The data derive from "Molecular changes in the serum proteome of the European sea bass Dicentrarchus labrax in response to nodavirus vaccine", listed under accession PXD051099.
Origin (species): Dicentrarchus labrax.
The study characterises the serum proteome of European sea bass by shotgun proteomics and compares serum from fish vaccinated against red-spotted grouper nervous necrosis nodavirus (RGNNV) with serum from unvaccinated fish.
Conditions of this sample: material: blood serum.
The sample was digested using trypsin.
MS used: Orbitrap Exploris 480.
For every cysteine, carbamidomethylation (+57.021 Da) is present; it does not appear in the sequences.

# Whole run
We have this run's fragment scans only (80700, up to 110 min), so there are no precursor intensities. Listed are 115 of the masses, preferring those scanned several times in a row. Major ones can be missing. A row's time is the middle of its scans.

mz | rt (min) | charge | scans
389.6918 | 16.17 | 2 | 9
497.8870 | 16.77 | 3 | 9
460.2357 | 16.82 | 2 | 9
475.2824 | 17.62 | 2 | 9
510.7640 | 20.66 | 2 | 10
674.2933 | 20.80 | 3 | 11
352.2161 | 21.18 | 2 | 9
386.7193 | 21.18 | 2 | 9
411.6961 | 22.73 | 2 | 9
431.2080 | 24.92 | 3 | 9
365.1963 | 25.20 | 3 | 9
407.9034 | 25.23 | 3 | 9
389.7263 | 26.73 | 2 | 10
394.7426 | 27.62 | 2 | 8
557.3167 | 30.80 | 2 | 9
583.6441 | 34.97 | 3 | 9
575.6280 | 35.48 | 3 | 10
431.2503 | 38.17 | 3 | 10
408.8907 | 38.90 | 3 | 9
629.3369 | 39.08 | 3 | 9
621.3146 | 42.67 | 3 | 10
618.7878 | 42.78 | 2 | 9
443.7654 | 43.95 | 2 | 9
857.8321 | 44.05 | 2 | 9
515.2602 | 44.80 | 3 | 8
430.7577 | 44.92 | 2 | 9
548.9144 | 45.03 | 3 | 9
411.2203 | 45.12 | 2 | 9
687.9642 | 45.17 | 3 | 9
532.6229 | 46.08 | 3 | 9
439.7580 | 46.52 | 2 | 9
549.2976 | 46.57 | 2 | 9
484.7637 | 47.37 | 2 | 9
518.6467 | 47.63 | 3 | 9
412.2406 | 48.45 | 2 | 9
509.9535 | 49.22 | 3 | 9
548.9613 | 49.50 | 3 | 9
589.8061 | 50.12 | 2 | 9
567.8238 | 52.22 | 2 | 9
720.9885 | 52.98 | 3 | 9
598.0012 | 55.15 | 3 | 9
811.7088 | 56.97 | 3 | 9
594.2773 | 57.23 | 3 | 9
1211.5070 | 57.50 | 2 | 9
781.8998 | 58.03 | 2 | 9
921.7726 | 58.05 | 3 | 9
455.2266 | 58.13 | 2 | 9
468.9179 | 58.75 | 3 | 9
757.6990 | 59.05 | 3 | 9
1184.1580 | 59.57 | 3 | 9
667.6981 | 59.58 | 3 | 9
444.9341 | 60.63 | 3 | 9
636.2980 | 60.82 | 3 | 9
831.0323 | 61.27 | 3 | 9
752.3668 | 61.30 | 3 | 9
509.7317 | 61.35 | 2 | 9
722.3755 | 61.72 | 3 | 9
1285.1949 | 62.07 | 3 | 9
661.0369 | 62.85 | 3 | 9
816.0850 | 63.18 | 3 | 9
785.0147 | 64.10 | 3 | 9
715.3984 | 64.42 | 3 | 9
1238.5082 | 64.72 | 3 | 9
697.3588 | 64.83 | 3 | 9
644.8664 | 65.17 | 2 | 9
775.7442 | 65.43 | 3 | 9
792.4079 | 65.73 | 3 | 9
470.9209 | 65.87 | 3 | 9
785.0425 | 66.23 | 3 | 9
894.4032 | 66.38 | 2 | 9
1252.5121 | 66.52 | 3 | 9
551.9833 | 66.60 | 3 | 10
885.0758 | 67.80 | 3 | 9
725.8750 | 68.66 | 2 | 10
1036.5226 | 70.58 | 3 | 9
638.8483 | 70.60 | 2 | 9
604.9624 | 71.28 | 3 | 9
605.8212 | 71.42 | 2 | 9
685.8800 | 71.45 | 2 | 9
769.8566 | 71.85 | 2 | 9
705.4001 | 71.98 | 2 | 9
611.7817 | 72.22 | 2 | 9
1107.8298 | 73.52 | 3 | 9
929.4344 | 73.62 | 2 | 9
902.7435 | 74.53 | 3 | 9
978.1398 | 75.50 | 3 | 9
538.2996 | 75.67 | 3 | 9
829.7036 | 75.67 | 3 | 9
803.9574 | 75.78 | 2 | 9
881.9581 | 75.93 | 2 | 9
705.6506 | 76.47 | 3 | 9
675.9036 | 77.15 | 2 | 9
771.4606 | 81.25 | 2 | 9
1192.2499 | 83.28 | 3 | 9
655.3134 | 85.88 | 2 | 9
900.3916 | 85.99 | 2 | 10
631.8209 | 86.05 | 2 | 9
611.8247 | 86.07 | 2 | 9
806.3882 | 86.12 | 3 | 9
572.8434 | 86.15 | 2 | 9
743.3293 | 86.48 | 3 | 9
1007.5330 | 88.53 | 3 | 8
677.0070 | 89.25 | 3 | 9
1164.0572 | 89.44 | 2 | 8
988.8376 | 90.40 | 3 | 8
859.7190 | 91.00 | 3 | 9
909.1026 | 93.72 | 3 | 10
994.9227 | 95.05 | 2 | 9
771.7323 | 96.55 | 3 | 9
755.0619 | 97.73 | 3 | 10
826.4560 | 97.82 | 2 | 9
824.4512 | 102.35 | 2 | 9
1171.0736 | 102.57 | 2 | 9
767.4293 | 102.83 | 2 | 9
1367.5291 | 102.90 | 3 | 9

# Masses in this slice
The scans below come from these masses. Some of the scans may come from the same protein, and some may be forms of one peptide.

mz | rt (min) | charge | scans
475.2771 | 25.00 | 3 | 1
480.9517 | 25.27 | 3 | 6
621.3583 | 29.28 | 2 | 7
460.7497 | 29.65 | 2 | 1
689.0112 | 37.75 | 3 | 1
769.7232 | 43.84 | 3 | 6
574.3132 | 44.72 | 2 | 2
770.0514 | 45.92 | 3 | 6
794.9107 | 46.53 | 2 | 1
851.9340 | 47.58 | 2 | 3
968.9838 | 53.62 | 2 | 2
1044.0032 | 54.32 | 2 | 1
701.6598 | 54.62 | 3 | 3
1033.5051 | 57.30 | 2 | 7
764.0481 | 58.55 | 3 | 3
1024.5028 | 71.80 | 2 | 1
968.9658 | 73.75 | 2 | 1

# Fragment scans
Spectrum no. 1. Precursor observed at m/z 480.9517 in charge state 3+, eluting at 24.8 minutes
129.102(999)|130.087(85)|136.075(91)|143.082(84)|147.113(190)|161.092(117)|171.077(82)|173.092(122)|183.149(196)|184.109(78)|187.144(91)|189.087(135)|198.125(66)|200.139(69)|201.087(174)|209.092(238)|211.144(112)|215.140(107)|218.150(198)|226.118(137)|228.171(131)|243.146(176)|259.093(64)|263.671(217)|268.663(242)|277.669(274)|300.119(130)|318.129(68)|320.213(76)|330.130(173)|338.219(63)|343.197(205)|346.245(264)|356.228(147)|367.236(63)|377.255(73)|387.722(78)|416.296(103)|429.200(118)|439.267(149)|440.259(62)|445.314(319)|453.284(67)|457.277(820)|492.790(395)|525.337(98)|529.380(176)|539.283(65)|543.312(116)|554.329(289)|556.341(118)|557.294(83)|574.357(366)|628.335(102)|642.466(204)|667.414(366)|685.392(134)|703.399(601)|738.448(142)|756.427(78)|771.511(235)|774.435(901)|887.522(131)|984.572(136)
Call: NKITPLAEEVKAK
How sure: 99%
Competing matches: n/a
Protein: Apolipoprotein A-I (LOC127362115, A0A8P4GDQ8)
Annotated peaks: [(129.102, "y1-H2O"), (130.087, "y1-NH3"), (147.113, "y1"), (173.092, "internal AE-CO"), (183.149, "internal PL-CO"), (187.144, "internal IT-CO"), (200.139, "y2-H2O"), (201.087, "internal AE"), (211.144, "internal PL"), (215.140, "internal IT"), (218.150, "y2"), (226.118, "b2-NH3"), (228.171, "internal VK"), (243.146, "b2"), (259.093, "internal EE"), (268.663, "b5-H2O++"), (277.669, "b5++"), (330.130, "internal AEE"), (338.219, "b3-H2O"), (343.197, "y6-H2O++"), (346.245, "y3"), (356.228, "b3"), (387.722, "y7++"), (429.200, "internal AEEV"), (439.267, "b4-H2O"), (445.314, "y4"), (457.277, "b4"), (492.790, "y9++"), (543.312, "y10++"), (554.329, "b5"), (556.341, "y5-H2O"), (574.357, "y5"), (667.414, "b6"), (685.392, "y6-H2O"), (703.399, "y6"), (738.448, "b7"), (756.427, "y7-H2O"), (774.435, "y7"), (887.522, "y8"), (984.572, "y9")]

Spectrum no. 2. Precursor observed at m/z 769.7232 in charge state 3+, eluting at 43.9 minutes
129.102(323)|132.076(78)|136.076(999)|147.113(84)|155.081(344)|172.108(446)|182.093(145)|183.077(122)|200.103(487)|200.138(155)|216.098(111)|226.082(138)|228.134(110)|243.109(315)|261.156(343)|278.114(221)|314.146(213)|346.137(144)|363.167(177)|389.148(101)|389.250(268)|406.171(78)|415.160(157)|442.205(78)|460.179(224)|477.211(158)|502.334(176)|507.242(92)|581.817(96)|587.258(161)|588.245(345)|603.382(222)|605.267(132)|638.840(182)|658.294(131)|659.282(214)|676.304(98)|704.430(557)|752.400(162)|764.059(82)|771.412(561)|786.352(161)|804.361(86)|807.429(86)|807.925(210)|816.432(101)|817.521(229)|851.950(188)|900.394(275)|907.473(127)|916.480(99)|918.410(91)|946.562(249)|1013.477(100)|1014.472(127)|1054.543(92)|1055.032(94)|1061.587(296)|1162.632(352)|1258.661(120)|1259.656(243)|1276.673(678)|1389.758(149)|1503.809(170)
Call: QAYNQAQNINTDEITTLKNK
How sure: 99%
Competing matches: n/a
Protein: Apolipoprotein A-I (LOC127362115, A0A8P4GDQ8)
Annotated peaks: [(129.102, "y1-H2O"), (136.076, "imm. Y"), (147.113, "y1"), (172.108, "a2"), (182.093, "b2-H2O"), (183.077, "b2-NH3"), (200.103, "b2"), (200.138, "internal NI-CO"), (216.098, "internal NT"), (228.134, "internal NI"), (243.109, "internal NQ"), (261.156, "y2"), (278.114, "internal YN"), (314.146, "internal NQA"), (346.137, "b3-NH3"), (363.167, "b3"), (389.250, "y3"), (406.171, "internal YNQ"), (442.205, "internal NQAQ"), (460.179, "b4-NH3"), (477.211, "b4"), (502.334, "y4"), (581.817, "y10++"), (587.258, "b5-H2O"), (588.245, "b5-NH3"), (603.382, "y5"), (605.267, "b5"), (638.840, "y11++"), (658.294, "b6-H2O"), (659.282, "b6-NH3"), (676.304, "b6"), (704.430, "y6"), (752.400, "y13++"), (786.352, "b7-H2O"), (804.361, "b7"), (807.429, "y14-H2O++"), (807.925, "y14-NH3++"), (816.432, "y14++"), (817.521, "y7"), (851.950, "y15++"), (900.394, "b8-H2O"), (907.473, "y16-NH3++"), (918.410, "b8"), (946.562, "y8"), (1013.477, "b9-H2O"), (1014.472, "b9-NH3"), (1054.543, "y18++"), (1061.587, "y9"), (1162.632, "y10"), (1258.661, "y11-H2O"), (1259.656, "y11-NH3"), (1276.673, "y11"), (1389.758, "y12"), (1503.809, "y13")]

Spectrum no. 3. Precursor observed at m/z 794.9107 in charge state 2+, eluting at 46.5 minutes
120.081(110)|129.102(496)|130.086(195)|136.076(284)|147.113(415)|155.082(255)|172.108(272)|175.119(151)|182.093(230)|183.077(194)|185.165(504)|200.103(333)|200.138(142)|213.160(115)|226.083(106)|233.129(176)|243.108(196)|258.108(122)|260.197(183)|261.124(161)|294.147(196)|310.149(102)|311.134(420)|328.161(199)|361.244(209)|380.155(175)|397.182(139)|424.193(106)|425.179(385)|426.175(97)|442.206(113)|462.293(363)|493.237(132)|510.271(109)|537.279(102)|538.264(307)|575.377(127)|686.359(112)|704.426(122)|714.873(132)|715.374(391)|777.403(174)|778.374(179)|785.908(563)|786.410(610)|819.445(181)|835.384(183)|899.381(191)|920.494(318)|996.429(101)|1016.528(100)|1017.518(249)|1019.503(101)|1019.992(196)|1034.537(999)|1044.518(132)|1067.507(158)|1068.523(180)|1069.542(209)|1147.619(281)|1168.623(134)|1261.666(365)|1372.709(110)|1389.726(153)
Call: QAQNINTDEITTLK
How sure: 99%
Competing matches: n/a
Protein: Apolipoprotein A-I (LOC127362115, A0A8P4GDQ8)
Annotated peaks: [(129.102, "y1-H2O"), (130.086, "y1-NH3"), (147.113, "y1"), (172.108, "a2"), (182.093, "b2-H2O"), (183.077, "b2-NH3"), (200.103, "b2"), (243.108, "internal QN"), (260.197, "y2"), (310.149, "b3-H2O"), (311.134, "b3-NH3"), (328.161, "b3"), (361.244, "y3"), (424.193, "b4-H2O"), (425.179, "b4-NH3"), (442.206, "b4"), (462.293, "y4"), (537.279, "b5-H2O"), (538.264, "b5-NH3"), (575.377, "y5"), (686.359, "y12-H2O++"), (704.426, "y6"), (785.908, "parent-H2O++"), (786.410, "parent-H2O++ isotope"), (819.445, "y7"), (920.494, "y8"), (996.429, "b9-H2O"), (1016.528, "y9-H2O"), (1017.518, "y9-NH3"), (1034.537, "y9"), (1147.619, "y10"), (1261.666, "y11"), (1389.726, "y12")]

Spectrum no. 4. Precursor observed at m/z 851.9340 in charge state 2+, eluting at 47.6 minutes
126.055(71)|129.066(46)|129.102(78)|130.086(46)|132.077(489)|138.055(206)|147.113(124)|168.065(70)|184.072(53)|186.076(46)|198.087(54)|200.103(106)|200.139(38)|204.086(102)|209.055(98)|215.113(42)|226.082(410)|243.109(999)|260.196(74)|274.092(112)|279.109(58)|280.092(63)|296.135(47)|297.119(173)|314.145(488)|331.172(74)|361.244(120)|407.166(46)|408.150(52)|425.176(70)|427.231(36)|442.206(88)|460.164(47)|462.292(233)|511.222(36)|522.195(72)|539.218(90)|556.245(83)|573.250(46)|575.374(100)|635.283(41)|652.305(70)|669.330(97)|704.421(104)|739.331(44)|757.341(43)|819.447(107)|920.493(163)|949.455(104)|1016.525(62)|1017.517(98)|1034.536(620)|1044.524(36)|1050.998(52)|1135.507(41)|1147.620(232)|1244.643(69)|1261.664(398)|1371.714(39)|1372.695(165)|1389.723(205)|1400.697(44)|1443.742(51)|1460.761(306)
Relative to scan 3, the neutral mass is about 114.05 Da heavier. Recurring here: scan 3's y5, y6, y7, y8, y9, y10, y11 and y12. Moved by the same mass: scan 3's b2 to 314.145 (b3 here), b3 to 442.206 (b4 here), b4 to 556.245 (b5 here).
Call: NQAQNINTDEITTLK
How sure: 99%
Competing matches: n/a
Protein: Apolipoprotein A-I (LOC127362115, A0A8P4GDQ8)
Annotated peaks: [(129.102, "y1-H2O"), (130.086, "y1-NH3"), (147.113, "y1"), (200.103, "internal QA"), (215.113, "a2"), (226.082, "b2-NH3"), (243.109, "b2"), (260.196, "y2"), (296.135, "b3-H2O"), (297.119, "b3-NH3"), (314.145, "b3"), (361.244, "y3"), (425.176, "b4-NH3"), (427.231, "internal AQNI"), (442.206, "b4"), (460.164, "internal NTDE"), (462.292, "y4"), (539.218, "b5-NH3"), (556.245, "b5"), (575.374, "y5"), (652.305, "b6-NH3"), (669.330, "b6"), (704.421, "y6"), (819.447, "y7"), (920.493, "y8"), (1016.525, "y9-H2O"), (1017.517, "y9-NH3"), (1034.536, "y9"), (1147.620, "y10"), (1244.643, "y11-NH3"), (1261.664, "y11"), (1371.714, "y12-H2O"), (1372.695, "y12-NH3"), (1389.723, "y12"), (1443.742, "y13-NH3"), (1460.761, "y13")]

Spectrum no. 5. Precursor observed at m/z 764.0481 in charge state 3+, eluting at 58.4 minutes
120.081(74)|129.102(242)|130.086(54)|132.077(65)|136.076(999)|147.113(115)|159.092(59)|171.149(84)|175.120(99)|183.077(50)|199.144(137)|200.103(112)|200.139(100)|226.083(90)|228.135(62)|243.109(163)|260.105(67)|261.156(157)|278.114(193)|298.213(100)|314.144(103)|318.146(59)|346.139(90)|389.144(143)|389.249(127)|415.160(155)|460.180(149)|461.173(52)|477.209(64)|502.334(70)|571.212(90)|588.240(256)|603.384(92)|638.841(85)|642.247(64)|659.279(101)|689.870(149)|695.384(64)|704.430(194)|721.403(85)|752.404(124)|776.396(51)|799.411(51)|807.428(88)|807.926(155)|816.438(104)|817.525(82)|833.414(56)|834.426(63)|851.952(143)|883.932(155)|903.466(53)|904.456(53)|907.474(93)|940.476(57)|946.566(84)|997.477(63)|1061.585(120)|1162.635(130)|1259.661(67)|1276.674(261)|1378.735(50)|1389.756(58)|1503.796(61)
Relative to scan 2, this peptide measures about 17.03 Da lighter. Shared peaks include scan 2's y10, y11, y11++, y12, y13, y13++, y14++ and y15++. Moved by the same mass: that scan's b2 to 183.077, b3 to 346.139, b4 to 460.180, b5 to 588.240, b6 to 659.279.
Call: (-17.03)-QAYNQAQNINTDEITTLKNK
How sure: 99%
Competing matches: n/a
Protein: Apolipoprotein A-I (LOC127362115, A0A8P4GDQ8)
Annotated peaks: [(129.102, "y1-H2O"), (130.086, "y1-NH3"), (136.076, "imm. Y"), (147.113, "y1"), (183.077, "b2"), (200.103, "internal QA"), (200.139, "internal NI-CO"), (228.135, "internal NI"), (243.109, "internal NQ"), (261.156, "y2"), (278.114, "internal YN"), (314.144, "internal NQA"), (318.146, "a3"), (346.139, "b3"), (389.249, "y3"), (460.180, "b4"), (477.209, "internal AYNQ"), (502.334, "y4"), (571.212, "b5-NH3"), (588.240, "b5"), (603.384, "y5"), (638.841, "y11++"), (642.247, "b6-NH3"), (659.279, "b6"), (695.384, "y12++"), (704.430, "y6"), (752.404, "y13++"), (807.428, "y14-H2O++"), (807.926, "y14-NH3++"), (816.438, "y14++"), (851.952, "y15++"), (907.474, "y16-NH3++"), (946.566, "y8"), (1061.585, "y9"), (1162.635, "y10"), (1259.661, "y11-NH3"), (1276.674, "y11"), (1389.756, "y12"), (1503.796, "y13")]

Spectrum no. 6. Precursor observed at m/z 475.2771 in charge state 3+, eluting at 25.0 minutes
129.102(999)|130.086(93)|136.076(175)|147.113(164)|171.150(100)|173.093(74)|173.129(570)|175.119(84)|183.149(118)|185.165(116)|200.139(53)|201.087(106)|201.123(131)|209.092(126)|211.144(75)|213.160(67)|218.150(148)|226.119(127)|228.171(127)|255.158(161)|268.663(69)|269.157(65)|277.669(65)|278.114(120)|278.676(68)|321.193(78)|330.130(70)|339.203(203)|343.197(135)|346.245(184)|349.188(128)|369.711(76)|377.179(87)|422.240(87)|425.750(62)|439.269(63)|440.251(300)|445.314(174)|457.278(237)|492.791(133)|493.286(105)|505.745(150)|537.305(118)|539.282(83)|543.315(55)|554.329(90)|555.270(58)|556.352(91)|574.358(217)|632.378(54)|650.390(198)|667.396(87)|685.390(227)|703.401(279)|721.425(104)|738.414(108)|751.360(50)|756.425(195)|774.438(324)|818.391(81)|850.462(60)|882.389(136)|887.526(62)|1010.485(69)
Against scan 1, this peptide measures about 17.02 Da lighter. Shared peaks include that scan's y3, y4, y5, y6, y7, y8, y9++ and y10++. Moved by the same mass, divided by the ion's charge: that scan's b2 to 226.119, b3 to 339.203, b4 to 440.251, b5 to 537.305, b5++ to 269.157.
Call: N(-17.03)KITPLAEEVKAK
How sure: 75%
Competing matches: n/a
Protein: Apolipoprotein A-I (LOC127362115, A0A8P4GDQ8), if the peptide is right
Annotated peaks: [(129.102, "y1-H2O"), (130.086, "y1-NH3"), (147.113, "y1"), (173.093, "internal AE-CO"), (183.149, "internal PL-CO"), (200.139, "y2-H2O"), (201.087, "internal AE"), (201.123, "y2-NH3"), (209.092, "b2-NH3"), (211.144, "internal PL"), (218.150, "y2"), (226.119, "b2"), (228.171, "internal VK"), (269.157, "b5++"), (278.676, "y5-H2O++"), (321.193, "b3-H2O"), (330.130, "internal AEE"), (339.203, "b3"), (343.197, "y6-H2O++"), (346.245, "y3"), (422.240, "b4-H2O"), (440.251, "b4"), (445.314, "y4"), (492.791, "y9++"), (537.305, "b5"), (543.315, "y10++"), (556.352, "y5-H2O"), (574.358, "y5"), (632.378, "b6-H2O"), (650.390, "b6"), (685.390, "y6-H2O"), (703.401, "y6"), (721.425, "b7"), (756.425, "y7-H2O"), (774.438, "y7"), (850.462, "b8"), (887.526, "y8")]

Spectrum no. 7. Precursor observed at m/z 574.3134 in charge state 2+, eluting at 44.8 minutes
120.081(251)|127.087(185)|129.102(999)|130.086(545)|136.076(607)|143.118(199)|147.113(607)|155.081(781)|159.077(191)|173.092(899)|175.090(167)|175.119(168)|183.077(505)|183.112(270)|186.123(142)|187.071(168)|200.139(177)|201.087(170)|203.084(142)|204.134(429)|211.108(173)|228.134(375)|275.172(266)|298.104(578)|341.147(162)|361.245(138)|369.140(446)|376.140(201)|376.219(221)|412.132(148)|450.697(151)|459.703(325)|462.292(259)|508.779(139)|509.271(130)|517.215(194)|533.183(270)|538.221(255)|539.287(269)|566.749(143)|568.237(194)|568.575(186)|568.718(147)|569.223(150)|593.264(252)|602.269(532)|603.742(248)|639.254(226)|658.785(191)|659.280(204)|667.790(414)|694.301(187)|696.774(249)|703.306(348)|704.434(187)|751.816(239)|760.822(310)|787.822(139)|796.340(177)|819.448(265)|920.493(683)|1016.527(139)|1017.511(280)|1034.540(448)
Relative to scan 3, this peptide measures about 441.19 Da lighter. Recurring here: scan 3's y1, y3, y4, y7, y8 and y9.
Call: INTDEITTLK
How sure: 99%
Competing matches: n/a
Protein: Apolipoprotein A-I (LOC127362115, A0A8P4GDQ8)
Annotated peaks: [(129.102, "y1-H2O"), (130.086, "y1-NH3"), (147.113, "y1"), (200.139, "a2"), (211.108, "b2-NH3"), (228.134, "b2"), (361.245, "y3"), (462.292, "y4"), (819.448, "y7"), (920.493, "y8"), (1016.527, "y9-H2O"), (1017.511, "y9-NH3"), (1034.540, "y9")]

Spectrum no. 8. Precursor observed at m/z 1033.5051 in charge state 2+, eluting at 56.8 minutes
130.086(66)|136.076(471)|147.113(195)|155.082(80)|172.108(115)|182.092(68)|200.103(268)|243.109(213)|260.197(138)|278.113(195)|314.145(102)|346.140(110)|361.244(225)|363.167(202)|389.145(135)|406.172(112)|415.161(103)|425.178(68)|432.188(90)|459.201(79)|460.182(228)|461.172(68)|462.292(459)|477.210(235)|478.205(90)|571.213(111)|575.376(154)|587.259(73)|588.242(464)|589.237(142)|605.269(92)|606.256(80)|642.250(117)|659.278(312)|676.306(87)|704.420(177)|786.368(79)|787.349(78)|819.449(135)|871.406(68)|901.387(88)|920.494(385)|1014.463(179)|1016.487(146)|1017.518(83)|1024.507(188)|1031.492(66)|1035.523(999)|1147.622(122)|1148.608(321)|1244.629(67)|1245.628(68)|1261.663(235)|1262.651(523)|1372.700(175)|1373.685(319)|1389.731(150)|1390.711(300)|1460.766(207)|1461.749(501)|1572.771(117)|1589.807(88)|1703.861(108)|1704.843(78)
Against scan 2, this peptide measures about 241.15 Da lighter. Recurring here: that scan's b2, b3, b4, b5, b6 and y1. Shifted by that mass: that scan's y11 to 1035.523 (y9 here), y12 to 1148.608 (y10 here), y13 to 1262.651 (y11 here).
Call: QAYNQAQNIN(+0.98)TDEITTLK
How sure: 99%
Competing matches: n/a
Protein: Apolipoprotein A-I (LOC127362115, A0A8P4GDQ8)
Annotated peaks: [(130.086, "y1-NH3"), (136.076, "imm. Y"), (147.113, "y1"), (172.108, "a2"), (182.092, "b2-H2O"), (200.103, "b2"), (243.109, "internal NQ"), (260.197, "y2"), (278.113, "internal YN"), (314.145, "internal NQA"), (346.140, "b3-NH3"), (361.244, "y3"), (363.167, "b3"), (406.172, "internal YNQ"), (459.201, "b4-H2O"), (460.182, "b4-NH3"), (462.292, "y4"), (477.210, "b4"), (575.376, "y5"), (587.259, "b5-H2O"), (588.242, "b5-NH3"), (605.269, "b5"), (659.278, "b6-NH3"), (676.306, "b6"), (704.420, "y6"), (819.449, "y7"), (901.387, "b8-NH3"), (920.494, "y8"), (1014.463, "b9-NH3"), (1017.518, "y9-H2O"), (1024.507, "parent-H2O++"), (1031.492, "b9"), (1035.523, "y9"), (1148.608, "y10"), (1244.629, "y11-H2O"), (1245.628, "y11-NH3"), (1262.651, "y11"), (1372.700, "y12-H2O"), (1373.685, "y12-NH3"), (1390.711, "y12"), (1461.749, "y13"), (1572.771, "y14-NH3"), (1589.807, "y14"), (1703.861, "y15")]

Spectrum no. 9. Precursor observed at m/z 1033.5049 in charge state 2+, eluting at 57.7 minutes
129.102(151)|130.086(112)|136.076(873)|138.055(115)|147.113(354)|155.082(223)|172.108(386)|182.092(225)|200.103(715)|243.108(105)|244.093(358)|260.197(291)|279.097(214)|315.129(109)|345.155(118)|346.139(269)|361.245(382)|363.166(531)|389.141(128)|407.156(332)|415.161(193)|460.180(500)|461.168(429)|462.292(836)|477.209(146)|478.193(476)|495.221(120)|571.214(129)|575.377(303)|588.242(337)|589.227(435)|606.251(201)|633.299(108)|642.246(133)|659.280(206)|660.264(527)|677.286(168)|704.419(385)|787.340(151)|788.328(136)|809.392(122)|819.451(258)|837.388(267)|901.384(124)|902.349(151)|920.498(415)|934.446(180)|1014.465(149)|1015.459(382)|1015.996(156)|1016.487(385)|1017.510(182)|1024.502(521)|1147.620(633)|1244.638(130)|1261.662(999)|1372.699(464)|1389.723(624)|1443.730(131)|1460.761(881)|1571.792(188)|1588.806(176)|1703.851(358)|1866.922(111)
The same precursor as scan 8. A modification may sit on another residue here, which would move the fragments between the two sites. Shared peaks include that scan's y2, y3, y4, y5, y6, y7, y8 and y15.
Call: QAYN(+0.98)QAQNINTDEITTLK
How sure: 98%
Competing matches: n/a
Protein: Apolipoprotein A-I (LOC127362115, A0A8P4GDQ8)
Annotated peaks: [(129.102, "y1-H2O"), (130.086, "y1-NH3"), (136.076, "imm. Y"), (147.113, "y1"), (172.108, "a2"), (182.092, "b2-H2O"), (200.103, "b2"), (243.108, "internal QN"), (244.093, "internal N(+0.98)Q"), (260.197, "y2"), (279.097, "internal YN(+0.98)"), (315.129, "internal N(+0.98)QA"), (345.155, "b3-H2O"), (346.139, "b3-NH3"), (361.245, "y3"), (363.166, "b3"), (407.156, "internal YN(+0.98)Q"), (460.180, "b4-H2O"), (461.168, "b4-NH3"), (462.292, "y4"), (478.193, "b4"), (575.377, "y5"), (588.242, "b5-H2O"), (589.227, "b5-NH3"), (606.251, "b5"), (659.280, "b6-H2O"), (660.264, "b6-NH3"), (677.286, "b6"), (704.419, "y6"), (787.340, "b7-H2O"), (788.328, "b7-NH3"), (819.451, "y7"), (901.384, "b8-H2O"), (920.498, "y8"), (1014.465, "b9-H2O"), (1017.510, "y9-NH3"), (1024.502, "parent-H2O++"), (1147.620, "y10"), (1244.638, "y11-NH3"), (1261.662, "y11"), (1372.699, "y12-NH3"), (1389.723, "y12"), (1443.730, "y13-NH3"), (1460.761, "y13"), (1571.792, "y14-NH3"), (1588.806, "y14"), (1703.851, "y15"), (1866.922, "y16")]

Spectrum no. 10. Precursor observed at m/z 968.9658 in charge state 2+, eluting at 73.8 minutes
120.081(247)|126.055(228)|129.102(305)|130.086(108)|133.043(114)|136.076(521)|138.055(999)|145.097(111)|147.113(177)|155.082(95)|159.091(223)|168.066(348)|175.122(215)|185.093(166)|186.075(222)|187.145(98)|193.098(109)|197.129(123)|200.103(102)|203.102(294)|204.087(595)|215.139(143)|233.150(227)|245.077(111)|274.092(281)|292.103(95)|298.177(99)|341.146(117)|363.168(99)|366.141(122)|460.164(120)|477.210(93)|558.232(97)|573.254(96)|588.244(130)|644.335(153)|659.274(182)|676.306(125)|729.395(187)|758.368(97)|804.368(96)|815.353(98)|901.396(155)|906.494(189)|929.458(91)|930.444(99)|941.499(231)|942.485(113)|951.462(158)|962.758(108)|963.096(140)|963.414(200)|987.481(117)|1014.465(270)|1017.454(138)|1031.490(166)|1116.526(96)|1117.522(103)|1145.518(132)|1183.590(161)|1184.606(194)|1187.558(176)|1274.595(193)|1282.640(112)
Compared with scan 2, the neutral mass is about 370.23 Da lighter. The peaks in common include scan 2's b2, b3, b4, b6 and b7. Moved by the same mass: scan 2's y5 to 233.150 (y2 here).
Call: QAYNQAQNINTDEITTL
How sure: 99%
Competing matches: n/a
Protein: Apolipoprotein A-I (LOC127362115, A0A8P4GDQ8)
Annotated peaks: [(136.076, "imm. Y"), (200.103, "b2"), (215.139, "y2-H2O"), (233.150, "y2"), (363.168, "b3"), (477.210, "b4"), (588.244, "b5-NH3"), (659.274, "b6-NH3"), (676.306, "b6"), (804.368, "b7"), (1014.465, "b9-NH3"), (1031.490, "b9")]

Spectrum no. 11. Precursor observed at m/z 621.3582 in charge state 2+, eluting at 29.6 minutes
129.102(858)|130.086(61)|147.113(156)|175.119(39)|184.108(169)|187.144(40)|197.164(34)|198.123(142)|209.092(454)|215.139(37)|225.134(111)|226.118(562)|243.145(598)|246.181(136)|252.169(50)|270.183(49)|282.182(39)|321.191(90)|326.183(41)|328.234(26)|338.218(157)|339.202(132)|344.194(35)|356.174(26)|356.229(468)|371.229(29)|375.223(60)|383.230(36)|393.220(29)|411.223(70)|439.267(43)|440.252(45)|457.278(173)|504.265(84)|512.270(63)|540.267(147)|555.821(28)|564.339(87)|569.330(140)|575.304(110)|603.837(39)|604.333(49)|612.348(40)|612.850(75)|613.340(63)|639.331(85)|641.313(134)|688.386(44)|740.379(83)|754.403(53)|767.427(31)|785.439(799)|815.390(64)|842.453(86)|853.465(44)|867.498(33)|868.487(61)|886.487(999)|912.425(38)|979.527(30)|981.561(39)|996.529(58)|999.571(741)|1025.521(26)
Against scan 1, this peptide measures about 199.13 Da lighter. Shared peaks include scan 1's b2, b3, b4 and y1. Shifted by that mass: scan 1's y4 to 246.181 (y2 here), y5 to 375.223 (y3 here), y6 to 504.265 (y4 here), y7 to 575.304 (y5 here), y8 to 688.386 (y6 here).
Call: NKITPLAEEVK
How sure: 99%
Competing matches: n/a
Protein: Apolipoprotein A-I (LOC127362115, A0A8P4GDQ8)
Annotated peaks: [(129.102, "y1-H2O"), (130.086, "y1-NH3"), (147.113, "y1"), (187.144, "internal IT-CO"), (215.139, "internal IT"), (225.134, "b2-H2O"), (226.118, "b2-NH3"), (243.145, "b2"), (246.181, "y2"), (282.182, "internal PLA"), (328.234, "a3"), (338.218, "b3-H2O"), (339.202, "b3-NH3"), (356.229, "b3"), (375.223, "y3"), (383.230, "internal TPLA"), (393.220, "y7++"), (411.223, "internal PLAE"), (439.267, "b4-H2O"), (440.252, "b4-NH3"), (457.278, "b4"), (504.265, "y4"), (540.267, "internal PLAEE"), (555.821, "y10-NH3++"), (564.339, "y10++"), (575.304, "y5"), (612.348, "parent-H2O++"), (612.850, "parent-NH3++"), (639.331, "internal PLAEEV"), (688.386, "y6"), (767.427, "y7-H2O"), (785.439, "y7"), (867.498, "b8"), (886.487, "y8"), (981.561, "y9-H2O"), (996.529, "b9"), (999.571, "y9")]

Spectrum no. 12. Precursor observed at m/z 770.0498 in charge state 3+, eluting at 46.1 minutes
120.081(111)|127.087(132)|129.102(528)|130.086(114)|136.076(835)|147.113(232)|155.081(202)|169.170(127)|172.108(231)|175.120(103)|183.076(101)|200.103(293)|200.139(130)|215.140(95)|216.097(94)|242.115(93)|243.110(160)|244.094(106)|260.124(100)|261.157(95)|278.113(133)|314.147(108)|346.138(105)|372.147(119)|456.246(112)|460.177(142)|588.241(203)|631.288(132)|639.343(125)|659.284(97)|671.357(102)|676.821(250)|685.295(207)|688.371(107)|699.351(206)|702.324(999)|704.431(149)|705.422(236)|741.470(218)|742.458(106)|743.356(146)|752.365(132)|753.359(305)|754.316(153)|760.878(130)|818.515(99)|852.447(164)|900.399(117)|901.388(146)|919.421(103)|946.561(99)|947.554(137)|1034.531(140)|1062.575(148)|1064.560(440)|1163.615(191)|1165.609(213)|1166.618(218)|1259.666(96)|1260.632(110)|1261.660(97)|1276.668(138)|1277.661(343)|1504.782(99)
Call: no peptide assigned

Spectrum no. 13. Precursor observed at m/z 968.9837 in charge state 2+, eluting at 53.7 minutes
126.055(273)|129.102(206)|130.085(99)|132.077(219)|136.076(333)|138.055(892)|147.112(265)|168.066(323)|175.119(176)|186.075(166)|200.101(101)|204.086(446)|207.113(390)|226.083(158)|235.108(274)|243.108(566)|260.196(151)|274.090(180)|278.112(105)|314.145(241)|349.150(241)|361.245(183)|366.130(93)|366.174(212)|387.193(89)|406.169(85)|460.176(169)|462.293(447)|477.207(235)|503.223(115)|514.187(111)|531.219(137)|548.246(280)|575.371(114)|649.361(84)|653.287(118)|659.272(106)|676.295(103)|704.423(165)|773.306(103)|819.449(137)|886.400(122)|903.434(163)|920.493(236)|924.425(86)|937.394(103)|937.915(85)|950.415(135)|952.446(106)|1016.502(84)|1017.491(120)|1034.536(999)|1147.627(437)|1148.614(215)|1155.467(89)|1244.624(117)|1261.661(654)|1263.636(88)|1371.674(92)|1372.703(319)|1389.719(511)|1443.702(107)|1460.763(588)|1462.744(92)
Compared with scan 4, this peptide measures about 234.10 Da heavier. The peaks in common include that scan's y6, y7, y8, y9, y10, y11, y12 and y13. Shifted by that mass: that scan's b2 to 477.207 (b4 here), b3 to 548.246 (b5 here), b4 to 676.295 (b6 here), b6 to 903.434 (b8 here).
Call: AYNQAQNINTDEITTLK
How sure: 99%
Competing matches: n/a
Protein: Apolipoprotein A-I (LOC127362115, A0A8P4GDQ8)
Annotated peaks: [(129.102, "y1-H2O"), (130.085, "y1-NH3"), (136.076, "imm. Y"), (147.112, "y1"), (200.101, "internal QA"), (207.113, "a2"), (235.108, "b2"), (243.108, "internal NQ"), (260.196, "y2"), (278.112, "internal YN"), (314.145, "internal NQA"), (349.150, "b3"), (361.245, "y3"), (406.169, "internal YNQ"), (460.176, "b4-NH3"), (462.293, "y4"), (477.207, "b4"), (531.219, "b5-NH3"), (548.246, "b5"), (575.371, "y5"), (659.272, "b6-NH3"), (676.295, "b6"), (704.423, "y6"), (819.449, "y7"), (886.400, "b8-NH3"), (903.434, "b8"), (920.493, "y8"), (1017.491, "b9"), (1034.536, "y9"), (1147.627, "y10"), (1244.624, "y11-NH3"), (1261.661, "y11"), (1372.703, "y12-NH3"), (1389.719, "y12"), (1460.763, "y13")]

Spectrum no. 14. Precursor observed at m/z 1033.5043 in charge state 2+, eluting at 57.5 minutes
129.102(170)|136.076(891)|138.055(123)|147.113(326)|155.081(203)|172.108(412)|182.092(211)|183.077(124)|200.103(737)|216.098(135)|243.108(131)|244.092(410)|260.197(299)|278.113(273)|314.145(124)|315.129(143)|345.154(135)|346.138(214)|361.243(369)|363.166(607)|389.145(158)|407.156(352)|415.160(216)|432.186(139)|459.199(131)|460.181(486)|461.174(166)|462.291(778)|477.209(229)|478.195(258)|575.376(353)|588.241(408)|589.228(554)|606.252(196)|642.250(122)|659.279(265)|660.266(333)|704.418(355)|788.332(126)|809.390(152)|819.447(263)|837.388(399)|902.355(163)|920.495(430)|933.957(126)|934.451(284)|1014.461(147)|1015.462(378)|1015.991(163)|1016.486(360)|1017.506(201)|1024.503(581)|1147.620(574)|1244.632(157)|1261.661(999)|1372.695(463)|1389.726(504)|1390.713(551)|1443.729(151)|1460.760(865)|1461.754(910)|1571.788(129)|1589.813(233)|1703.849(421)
Same precursor as scan 9 and at about the same time. A modification may sit on another residue here, which would move the fragments between the two sites. The peaks in common include that scan's y6, y7, y8, y10, y11, y12, y13 and y15.
Call: QAYNQ(+0.98)AQNINTDEITTLK
How sure: 85%
Competing matches: QAYN(+0.98)QAQNINTDEITTLK, 15%
Same sequence; the site is what is uncertain.
Protein: Apolipoprotein A-I (LOC127362115, A0A8P4GDQ8)
Annotated peaks, taking the likeliest candidate: [(129.102, "y1-H2O"), (136.076, "imm. Y"), (147.113, "y1"), (172.108, "a2"), (182.092, "b2-H2O"), (183.077, "b2-NH3"), (200.103, "b2"), (216.098, "internal NT"), (243.108, "internal QN"), (244.092, "internal NQ(+0.98)"), (260.197, "y2"), (278.113, "internal YN"), (314.145, "internal AQN"), (315.129, "internal NQ(+0.98)A"), (345.154, "b3-H2O"), (346.138, "b3-NH3"), (361.243, "y3"), (363.166, "b3"), (407.156, "internal YNQ(+0.98)"), (459.199, "b4-H2O"), (460.181, "b4-NH3"), (462.291, "y4"), (477.209, "b4"), (478.195, "internal AYNQ(+0.98)"), (575.376, "y5"), (588.241, "b5-H2O"), (589.228, "b5-NH3"), (606.252, "b5"), (659.279, "b6-H2O"), (660.266, "b6-NH3"), (704.418, "y6"), (819.447, "y7"), (920.495, "y8"), (933.957, "y16++"), (1014.461, "b9-H2O"), (1017.506, "y9-NH3"), (1024.503, "parent-H2O++"), (1147.620, "y10"), (1244.632, "y11-NH3"), (1261.661, "y11"), (1372.695, "y12-NH3"), (1389.726, "y12"), (1443.729, "y13-NH3"), (1460.760, "y13"), (1461.754, "y13 isotope"), (1571.788, "y14-H2O"), (1589.813, "y14"), (1703.849, "y15")]

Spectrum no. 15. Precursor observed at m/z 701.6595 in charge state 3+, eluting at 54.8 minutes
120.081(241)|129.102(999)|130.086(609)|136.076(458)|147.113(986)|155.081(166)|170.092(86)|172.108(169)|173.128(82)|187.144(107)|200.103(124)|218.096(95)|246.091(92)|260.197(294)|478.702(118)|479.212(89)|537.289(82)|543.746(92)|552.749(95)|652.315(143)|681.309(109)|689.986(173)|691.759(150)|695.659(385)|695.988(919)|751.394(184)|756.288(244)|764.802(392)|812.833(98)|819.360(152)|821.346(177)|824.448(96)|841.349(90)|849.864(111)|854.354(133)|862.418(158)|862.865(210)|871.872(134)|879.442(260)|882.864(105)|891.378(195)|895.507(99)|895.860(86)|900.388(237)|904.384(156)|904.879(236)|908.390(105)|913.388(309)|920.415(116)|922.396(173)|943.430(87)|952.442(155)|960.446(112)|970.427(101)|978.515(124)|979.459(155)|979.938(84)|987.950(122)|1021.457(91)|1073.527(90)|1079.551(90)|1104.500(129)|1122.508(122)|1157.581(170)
Call: unassigned

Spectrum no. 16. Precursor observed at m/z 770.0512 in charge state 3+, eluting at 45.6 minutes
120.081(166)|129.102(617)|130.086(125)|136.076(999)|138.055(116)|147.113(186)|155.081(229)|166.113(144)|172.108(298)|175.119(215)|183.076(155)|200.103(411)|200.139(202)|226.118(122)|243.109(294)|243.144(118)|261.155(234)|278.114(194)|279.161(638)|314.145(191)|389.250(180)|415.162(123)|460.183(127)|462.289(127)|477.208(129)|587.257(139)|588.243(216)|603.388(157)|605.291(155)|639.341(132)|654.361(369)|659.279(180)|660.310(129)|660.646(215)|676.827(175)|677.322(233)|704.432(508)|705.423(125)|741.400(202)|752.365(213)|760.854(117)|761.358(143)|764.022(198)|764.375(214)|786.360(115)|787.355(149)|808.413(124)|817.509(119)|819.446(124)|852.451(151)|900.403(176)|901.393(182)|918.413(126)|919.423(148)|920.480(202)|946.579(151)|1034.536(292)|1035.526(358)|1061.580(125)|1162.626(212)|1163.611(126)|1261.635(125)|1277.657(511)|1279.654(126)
Relative to scan 2, the neutral mass is about 0.98 Da heavier. Shared peaks include that scan's y1, y2, y3, y5, y6, y7, y9 and y10. Moved by the same mass, divided by the ion's charge: scan 2's y11 to 1277.657, y11++ to 639.341, y15++ to 852.451.
Call: QAYNQAQNIN(+0.98)TDEITTLKNK
How sure: 95%
Competing matches: n/a
Protein: Apolipoprotein A-I (LOC127362115, A0A8P4GDQ8)
Annotated peaks: [(129.102, "y1-H2O"), (130.086, "y1-NH3"), (136.076, "imm. Y"), (147.113, "y1"), (172.108, "a2"), (183.076, "b2-NH3"), (200.103, "b2"), (243.109, "internal NQ"), (243.144, "y2-H2O"), (261.155, "y2"), (278.114, "internal YN"), (314.145, "internal NQA"), (389.250, "y3"), (460.183, "b4-NH3"), (477.208, "b4"), (587.257, "b5-H2O"), (588.243, "b5-NH3"), (603.388, "y5"), (639.341, "y11++"), (659.279, "b6-NH3"), (704.432, "y6"), (764.375, "parent-NH3+++"), (786.360, "b7-H2O"), (808.413, "y14-NH3++"), (817.509, "y7"), (852.451, "y15++"), (900.403, "b8-H2O"), (901.393, "b8-NH3"), (918.413, "b8"), (1061.580, "y9"), (1162.626, "y10"), (1277.657, "y11")]

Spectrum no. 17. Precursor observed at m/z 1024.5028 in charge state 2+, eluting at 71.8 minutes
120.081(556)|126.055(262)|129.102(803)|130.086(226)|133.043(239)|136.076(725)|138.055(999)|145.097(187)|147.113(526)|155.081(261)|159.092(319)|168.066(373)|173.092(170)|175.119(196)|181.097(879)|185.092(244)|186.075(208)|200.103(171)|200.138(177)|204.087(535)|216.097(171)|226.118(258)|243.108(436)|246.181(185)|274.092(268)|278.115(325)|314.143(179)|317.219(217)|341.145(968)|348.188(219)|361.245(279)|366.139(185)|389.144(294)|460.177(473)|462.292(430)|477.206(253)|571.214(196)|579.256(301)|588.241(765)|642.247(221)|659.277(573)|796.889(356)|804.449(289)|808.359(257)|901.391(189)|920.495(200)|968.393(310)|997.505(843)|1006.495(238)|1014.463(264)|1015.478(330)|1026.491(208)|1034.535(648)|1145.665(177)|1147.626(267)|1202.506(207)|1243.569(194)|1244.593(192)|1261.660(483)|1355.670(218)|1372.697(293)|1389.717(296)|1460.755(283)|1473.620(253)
Compared with scan 5, this peptide measures about 242.13 Da lighter. Shared peaks include that scan's b4, b5, b6 and y1. Shifted by that mass: that scan's y5 to 361.245 (y3 here), y6 to 462.292 (y4 here), y10 to 920.495 (y8 here), y11 to 1034.535 (y9 here), y12 to 1147.626 (y10 here).
Call: (-17.03)-QAYNQAQNINTDEITTLK
How sure: 99%
Competing matches: n/a
Protein: Apolipoprotein A-I (LOC127362115, A0A8P4GDQ8)
Annotated peaks: [(129.102, "y1-H2O"), (130.086, "y1-NH3"), (136.076, "imm. Y"), (147.113, "y1"), (155.081, "a2"), (314.143, "internal NQA"), (361.245, "y3"), (460.177, "b4"), (462.292, "y4"), (477.206, "internal AYNQ"), (571.214, "b5-NH3"), (588.241, "b5"), (642.247, "b6-NH3"), (659.277, "b6"), (920.495, "y8"), (1014.463, "b9"), (1034.535, "y9"), (1147.626, "y10"), (1261.660, "y11"), (1372.697, "y12-NH3"), (1389.717, "y12"), (1460.755, "y13"), (1473.620, "b13")]

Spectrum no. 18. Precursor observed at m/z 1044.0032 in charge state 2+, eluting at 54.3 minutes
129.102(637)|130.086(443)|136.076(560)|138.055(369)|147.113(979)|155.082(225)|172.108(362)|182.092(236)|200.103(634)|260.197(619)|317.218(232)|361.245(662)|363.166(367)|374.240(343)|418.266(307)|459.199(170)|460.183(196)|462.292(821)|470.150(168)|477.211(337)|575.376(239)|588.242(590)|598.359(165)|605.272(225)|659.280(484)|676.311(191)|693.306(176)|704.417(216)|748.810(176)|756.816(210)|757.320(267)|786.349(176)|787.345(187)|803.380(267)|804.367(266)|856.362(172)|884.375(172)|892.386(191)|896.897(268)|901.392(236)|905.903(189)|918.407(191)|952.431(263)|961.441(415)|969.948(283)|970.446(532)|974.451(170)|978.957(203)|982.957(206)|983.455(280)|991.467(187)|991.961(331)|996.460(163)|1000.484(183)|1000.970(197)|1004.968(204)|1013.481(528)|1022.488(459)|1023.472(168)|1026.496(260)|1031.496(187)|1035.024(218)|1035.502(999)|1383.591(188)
Against scan 8, the neutral mass is about 21.00 Da heavier. The peaks in common include that scan's b6, b9, y1, y2, y3, y4, y5 and y6.
Call: QAYNQAQNINTDEITTLK with a sodium ion in place of a proton (+21.982 Da); the site is not settled
How sure: 90%
Competing matches: n/a
Protein: Apolipoprotein A-I (LOC127362115, A0A8P4GDQ8)
Annotated peaks: [(129.102, "y1-H2O"), (130.086, "y1-NH3"), (136.076, "imm. Y"), (147.113, "y1"), (172.108, "a2"), (182.092, "b2-H2O"), (200.103, "b2"), (260.197, "y2"), (361.245, "y3"), (363.166, "b3"), (459.199, "b4-H2O"), (460.183, "b4-NH3"), (462.292, "y4"), (477.211, "b4"), (575.376, "y5"), (588.242, "b5-NH3"), (605.272, "b5"), (659.280, "b6-NH3"), (676.311, "b6"), (704.417, "y6"), (786.349, "b7-H2O"), (787.345, "b7-NH3"), (804.367, "b7"), (918.407, "b8"), (1013.481, "b9-H2O"), (1031.496, "b9"), (1383.591, "b12")]

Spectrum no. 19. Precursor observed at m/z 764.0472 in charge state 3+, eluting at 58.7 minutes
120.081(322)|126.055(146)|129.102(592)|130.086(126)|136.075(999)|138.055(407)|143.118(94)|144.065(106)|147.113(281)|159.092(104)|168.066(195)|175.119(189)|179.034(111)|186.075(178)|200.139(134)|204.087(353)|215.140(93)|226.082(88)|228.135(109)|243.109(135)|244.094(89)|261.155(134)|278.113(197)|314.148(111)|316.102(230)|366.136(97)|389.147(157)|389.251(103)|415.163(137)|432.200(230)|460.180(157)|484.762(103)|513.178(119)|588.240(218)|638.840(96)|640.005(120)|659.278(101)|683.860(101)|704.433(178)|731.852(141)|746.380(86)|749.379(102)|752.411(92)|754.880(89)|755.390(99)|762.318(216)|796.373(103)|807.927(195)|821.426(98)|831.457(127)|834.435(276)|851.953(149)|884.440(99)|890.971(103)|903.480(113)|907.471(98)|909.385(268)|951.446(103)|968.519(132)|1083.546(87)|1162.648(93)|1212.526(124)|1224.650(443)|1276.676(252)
Same precursor as scan 5 and at about the same time. Shared peaks include scan 5's y2, y3, y6, y10, y11, y11++, y13++ and y15++.
Call: (-17.03)-QAYNQAQNINTDEITTLKNK
How sure: 99%
Competing matches: n/a
Protein: Apolipoprotein A-I (LOC127362115, A0A8P4GDQ8)
Annotated peaks: [(129.102, "y1-H2O"), (130.086, "y1-NH3"), (136.075, "imm. Y"), (147.113, "y1"), (261.155, "y2"), (314.148, "internal NQA"), (389.251, "y3"), (460.180, "b4"), (588.240, "b5"), (638.840, "y11++"), (659.278, "b6"), (704.433, "y6"), (752.411, "y13++"), (807.927, "y14-NH3++"), (851.953, "y15++"), (907.471, "y16-NH3++"), (1162.648, "y10"), (1212.526, "b11-NH3"), (1276.676, "y11")]

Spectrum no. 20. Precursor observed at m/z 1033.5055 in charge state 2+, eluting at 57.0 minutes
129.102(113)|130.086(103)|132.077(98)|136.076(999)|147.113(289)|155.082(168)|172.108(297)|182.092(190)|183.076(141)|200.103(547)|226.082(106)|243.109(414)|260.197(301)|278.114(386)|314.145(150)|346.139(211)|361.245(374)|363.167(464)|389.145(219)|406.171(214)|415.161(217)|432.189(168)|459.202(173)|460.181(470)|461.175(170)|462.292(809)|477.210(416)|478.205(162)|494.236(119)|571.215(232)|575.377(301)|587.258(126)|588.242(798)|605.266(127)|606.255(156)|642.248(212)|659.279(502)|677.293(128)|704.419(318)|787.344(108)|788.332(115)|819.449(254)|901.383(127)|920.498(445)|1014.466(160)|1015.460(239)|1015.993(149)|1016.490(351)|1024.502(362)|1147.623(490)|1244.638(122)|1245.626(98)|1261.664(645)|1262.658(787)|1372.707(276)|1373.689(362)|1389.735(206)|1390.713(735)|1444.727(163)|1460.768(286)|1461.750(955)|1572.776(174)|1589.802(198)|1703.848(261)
Call: QAYNQAQ(+0.98)NINTDEITTLK
How sure: 50%
Competing matches: QAYNQAQN(+0.98)INTDEITTLK, 35%
Same sequence; the site is what is uncertain.
Protein: Apolipoprotein A-I (LOC127362115, A0A8P4GDQ8)
Annotated peaks, taking the likeliest candidate: [(129.102, "y1-H2O"), (130.086, "y1-NH3"), (136.076, "imm. Y"), (147.113, "y1"), (172.108, "a2"), (182.092, "b2-H2O"), (183.076, "b2-NH3"), (200.103, "b2"), (243.109, "internal NQ"), (260.197, "y2"), (278.114, "internal YN"), (314.145, "internal NQA"), (346.139, "b3-NH3"), (361.245, "y3"), (363.167, "b3"), (406.171, "internal YNQ"), (459.202, "b4-H2O"), (460.181, "b4-NH3"), (462.292, "y4"), (477.210, "b4"), (575.377, "y5"), (587.258, "b5-H2O"), (588.242, "b5-NH3"), (605.266, "b5"), (659.279, "b6-NH3"), (704.419, "y6"), (787.344, "b7-H2O"), (819.449, "y7"), (901.383, "b8-H2O"), (920.498, "y8"), (1014.466, "b9-H2O"), (1024.502, "parent-H2O++"), (1147.623, "y10"), (1244.638, "y11-NH3"), (1261.664, "y11"), (1262.658, "y11 isotope"), (1372.707, "y12-H2O"), (1373.689, "y12-NH3"), (1390.713, "y12"), (1444.727, "y13-NH3"), (1461.750, "y13"), (1572.776, "y14-NH3"), (1589.802, "y14"), (1703.848, "y15")]

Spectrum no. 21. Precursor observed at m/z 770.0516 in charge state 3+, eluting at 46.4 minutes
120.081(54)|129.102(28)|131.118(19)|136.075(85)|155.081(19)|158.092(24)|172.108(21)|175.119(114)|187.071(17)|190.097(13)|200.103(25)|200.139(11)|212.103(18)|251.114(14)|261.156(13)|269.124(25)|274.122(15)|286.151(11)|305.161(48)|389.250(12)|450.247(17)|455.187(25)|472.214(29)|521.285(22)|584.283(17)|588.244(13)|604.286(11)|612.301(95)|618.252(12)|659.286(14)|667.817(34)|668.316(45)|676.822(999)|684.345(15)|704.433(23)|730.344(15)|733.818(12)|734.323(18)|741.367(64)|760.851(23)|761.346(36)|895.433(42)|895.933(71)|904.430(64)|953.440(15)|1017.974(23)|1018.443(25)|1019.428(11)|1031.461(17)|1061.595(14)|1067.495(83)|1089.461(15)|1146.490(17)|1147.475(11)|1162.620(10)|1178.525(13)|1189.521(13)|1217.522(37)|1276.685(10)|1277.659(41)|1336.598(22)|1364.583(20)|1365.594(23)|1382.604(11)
The same precursor as scan 16. Shared peaks include that scan's b2, y2, y3, y6, y9, y10 and y11.
Call: QAYNQAQNIN(+0.98)TDEITTLKNK
How sure: 60%
Competing matches: QAYNQAQN(+0.98)INTDEITTLKNK, 10%; QAYNQAQ(+0.98)NINTDEITTLKNK, 5%
Same sequence; the site is what is uncertain.
Protein: Apolipoprotein A-I (LOC127362115, A0A8P4GDQ8), if the peptide is right
Annotated peaks, taking the likeliest candidate: [(129.102, "y1-H2O"), (136.075, "imm. Y"), (172.108, "a2"), (200.103, "b2"), (261.156, "y2"), (389.250, "y3"), (588.244, "b5-NH3"), (659.286, "b6-NH3"), (704.433, "y6"), (1061.595, "y9"), (1162.620, "y10"), (1277.659, "y11")]

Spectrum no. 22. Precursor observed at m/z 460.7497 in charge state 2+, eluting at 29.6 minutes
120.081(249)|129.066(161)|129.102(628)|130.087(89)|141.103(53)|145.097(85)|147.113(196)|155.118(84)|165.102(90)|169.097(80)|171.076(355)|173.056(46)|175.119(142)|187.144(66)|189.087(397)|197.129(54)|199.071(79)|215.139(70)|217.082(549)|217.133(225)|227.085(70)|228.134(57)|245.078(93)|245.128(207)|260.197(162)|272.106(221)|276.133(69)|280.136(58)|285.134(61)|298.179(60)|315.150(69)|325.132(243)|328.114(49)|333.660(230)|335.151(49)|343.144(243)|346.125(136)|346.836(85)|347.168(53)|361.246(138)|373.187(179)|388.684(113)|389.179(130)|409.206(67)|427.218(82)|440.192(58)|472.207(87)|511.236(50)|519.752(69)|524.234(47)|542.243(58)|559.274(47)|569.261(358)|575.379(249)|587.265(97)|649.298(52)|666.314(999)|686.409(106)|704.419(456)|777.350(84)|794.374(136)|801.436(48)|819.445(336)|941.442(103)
Relative to scan 7, the neutral mass is about 227.13 Da lighter. The peaks in common include that scan's y1, y3 and y7.
Call: TDEITTLK
How sure: 99%
Competing matches: n/a
Protein: Apolipoprotein A-I (LOC127362115, A0A8P4GDQ8)
Annotated peaks: [(129.102, "y1-H2O"), (130.087, "y1-NH3"), (147.113, "y1"), (189.087, "a2"), (199.071, "b2-H2O"), (217.082, "b2"), (260.197, "y2"), (328.114, "b3-H2O"), (346.125, "b3"), (361.246, "y3"), (542.243, "b5-H2O"), (575.379, "y5"), (686.409, "y6-H2O"), (704.419, "y6"), (801.436, "y7-H2O"), (819.445, "y7")]

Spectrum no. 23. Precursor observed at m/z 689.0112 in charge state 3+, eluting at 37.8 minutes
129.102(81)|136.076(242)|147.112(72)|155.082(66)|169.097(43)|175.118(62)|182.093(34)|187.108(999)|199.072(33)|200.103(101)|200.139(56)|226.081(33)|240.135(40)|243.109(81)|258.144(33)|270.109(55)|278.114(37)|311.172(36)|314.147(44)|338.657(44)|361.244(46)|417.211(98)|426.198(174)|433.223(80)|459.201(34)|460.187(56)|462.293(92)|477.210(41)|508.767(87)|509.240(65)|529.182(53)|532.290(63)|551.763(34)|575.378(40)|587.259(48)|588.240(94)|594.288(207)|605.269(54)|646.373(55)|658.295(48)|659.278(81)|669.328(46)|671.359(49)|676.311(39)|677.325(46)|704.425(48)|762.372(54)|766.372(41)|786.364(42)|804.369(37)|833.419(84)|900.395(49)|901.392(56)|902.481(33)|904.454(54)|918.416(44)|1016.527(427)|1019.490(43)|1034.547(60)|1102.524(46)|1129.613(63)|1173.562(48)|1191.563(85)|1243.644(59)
Against scan 14, this peptide measures about 0.98 Da lighter. Shared peaks include scan 14's b2, b4, y1, y3, y4, y5 and y6. Shifted by that mass: that scan's b5 to 605.269.
Call: QAYNQAQNINTDEITTLK
How sure: 99%
Competing matches: n/a
Protein: Apolipoprotein A-I (LOC127362115, A0A8P4GDQ8)
Annotated peaks: [(129.102, "y1-H2O"), (136.076, "imm. Y"), (147.112, "y1"), (182.093, "b2-H2O"), (200.103, "b2"), (243.109, "internal NQ"), (278.114, "internal YN"), (314.147, "internal NQA"), (361.244, "y3"), (459.201, "b4-H2O"), (460.187, "b4-NH3"), (462.293, "y4"), (477.210, "b4"), (508.767, "y9-H2O++"), (575.378, "y5"), (587.259, "b5-H2O"), (588.240, "b5-NH3"), (605.269, "b5"), (658.295, "b6-H2O"), (659.278, "b6-NH3"), (676.311, "b6"), (704.425, "y6"), (786.364, "b7-H2O"), (804.369, "b7"), (900.395, "b8-H2O"), (901.392, "b8-NH3"), (902.481, "y8-H2O"), (918.416, "b8"), (1016.527, "y9-H2O"), (1034.547, "y9"), (1129.613, "y10-H2O"), (1243.644, "y11-H2O")]

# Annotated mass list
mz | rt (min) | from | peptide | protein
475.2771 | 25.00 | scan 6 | N(-17.03)KITPLAEEVKAK (uncertain) | Apolipoprotein A-I (A0A8P4GDQ8), if the peptide is right
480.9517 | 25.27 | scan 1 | NKITPLAEEVKAK | Apolipoprotein A-I (A0A8P4GDQ8)
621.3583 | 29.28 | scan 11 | NKITPLAEEVK | Apolipoprotein A-I (A0A8P4GDQ8)
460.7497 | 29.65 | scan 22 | TDEITTLK | Apolipoprotein A-I (A0A8P4GDQ8)
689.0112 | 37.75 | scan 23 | QAYNQAQNINTDEITTLK | Apolipoprotein A-I (A0A8P4GDQ8)
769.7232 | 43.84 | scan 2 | QAYNQAQNINTDEITTLKNK | Apolipoprotein A-I (A0A8P4GDQ8)
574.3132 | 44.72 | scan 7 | INTDEITTLK | Apolipoprotein A-I (A0A8P4GDQ8)
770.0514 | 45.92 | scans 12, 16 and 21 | QAYNQAQNIN(+0.98)TDEITTLKNK | Apolipoprotein A-I (A0A8P4GDQ8)
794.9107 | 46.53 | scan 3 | QAQNINTDEITTLK | Apolipoprotein A-I (A0A8P4GDQ8)
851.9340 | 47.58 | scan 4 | NQAQNINTDEITTLK | Apolipoprotein A-I (A0A8P4GDQ8)
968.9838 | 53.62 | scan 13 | AYNQAQNINTDEITTLK | Apolipoprotein A-I (A0A8P4GDQ8)
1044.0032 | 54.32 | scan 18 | QAYNQAQNINTDEITTLK with a sodium ion in place of a proton (+21.982 Da) (unlocalised) | Apolipoprotein A-I (A0A8P4GDQ8)
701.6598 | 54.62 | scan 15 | not assigned | -
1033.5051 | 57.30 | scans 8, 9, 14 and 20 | QAYNQAQNIN(+0.98)TDEITTLK | Apolipoprotein A-I (A0A8P4GDQ8)
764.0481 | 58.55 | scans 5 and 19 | (-17.03)-QAYNQAQNINTDEITTLKNK | Apolipoprotein A-I (A0A8P4GDQ8)
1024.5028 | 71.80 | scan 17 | (-17.03)-QAYNQAQNINTDEITTLK | Apolipoprotein A-I (A0A8P4GDQ8)
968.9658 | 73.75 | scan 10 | QAYNQAQNINTDEITTL | Apolipoprotein A-I (A0A8P4GDQ8)

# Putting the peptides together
- Scans 1, 2, 3, 4, 5, 7, 8, 9, 10, 11, 13, 14, 16, 17, 18, 19, 20, 22 and 23: 10 peptides of Apolipoprotein A-I (LOC127362115, A0A8P4GDQ8). These scans cover residues 218-248 of its 263 residues. Scans 6 and 21 may belong here too.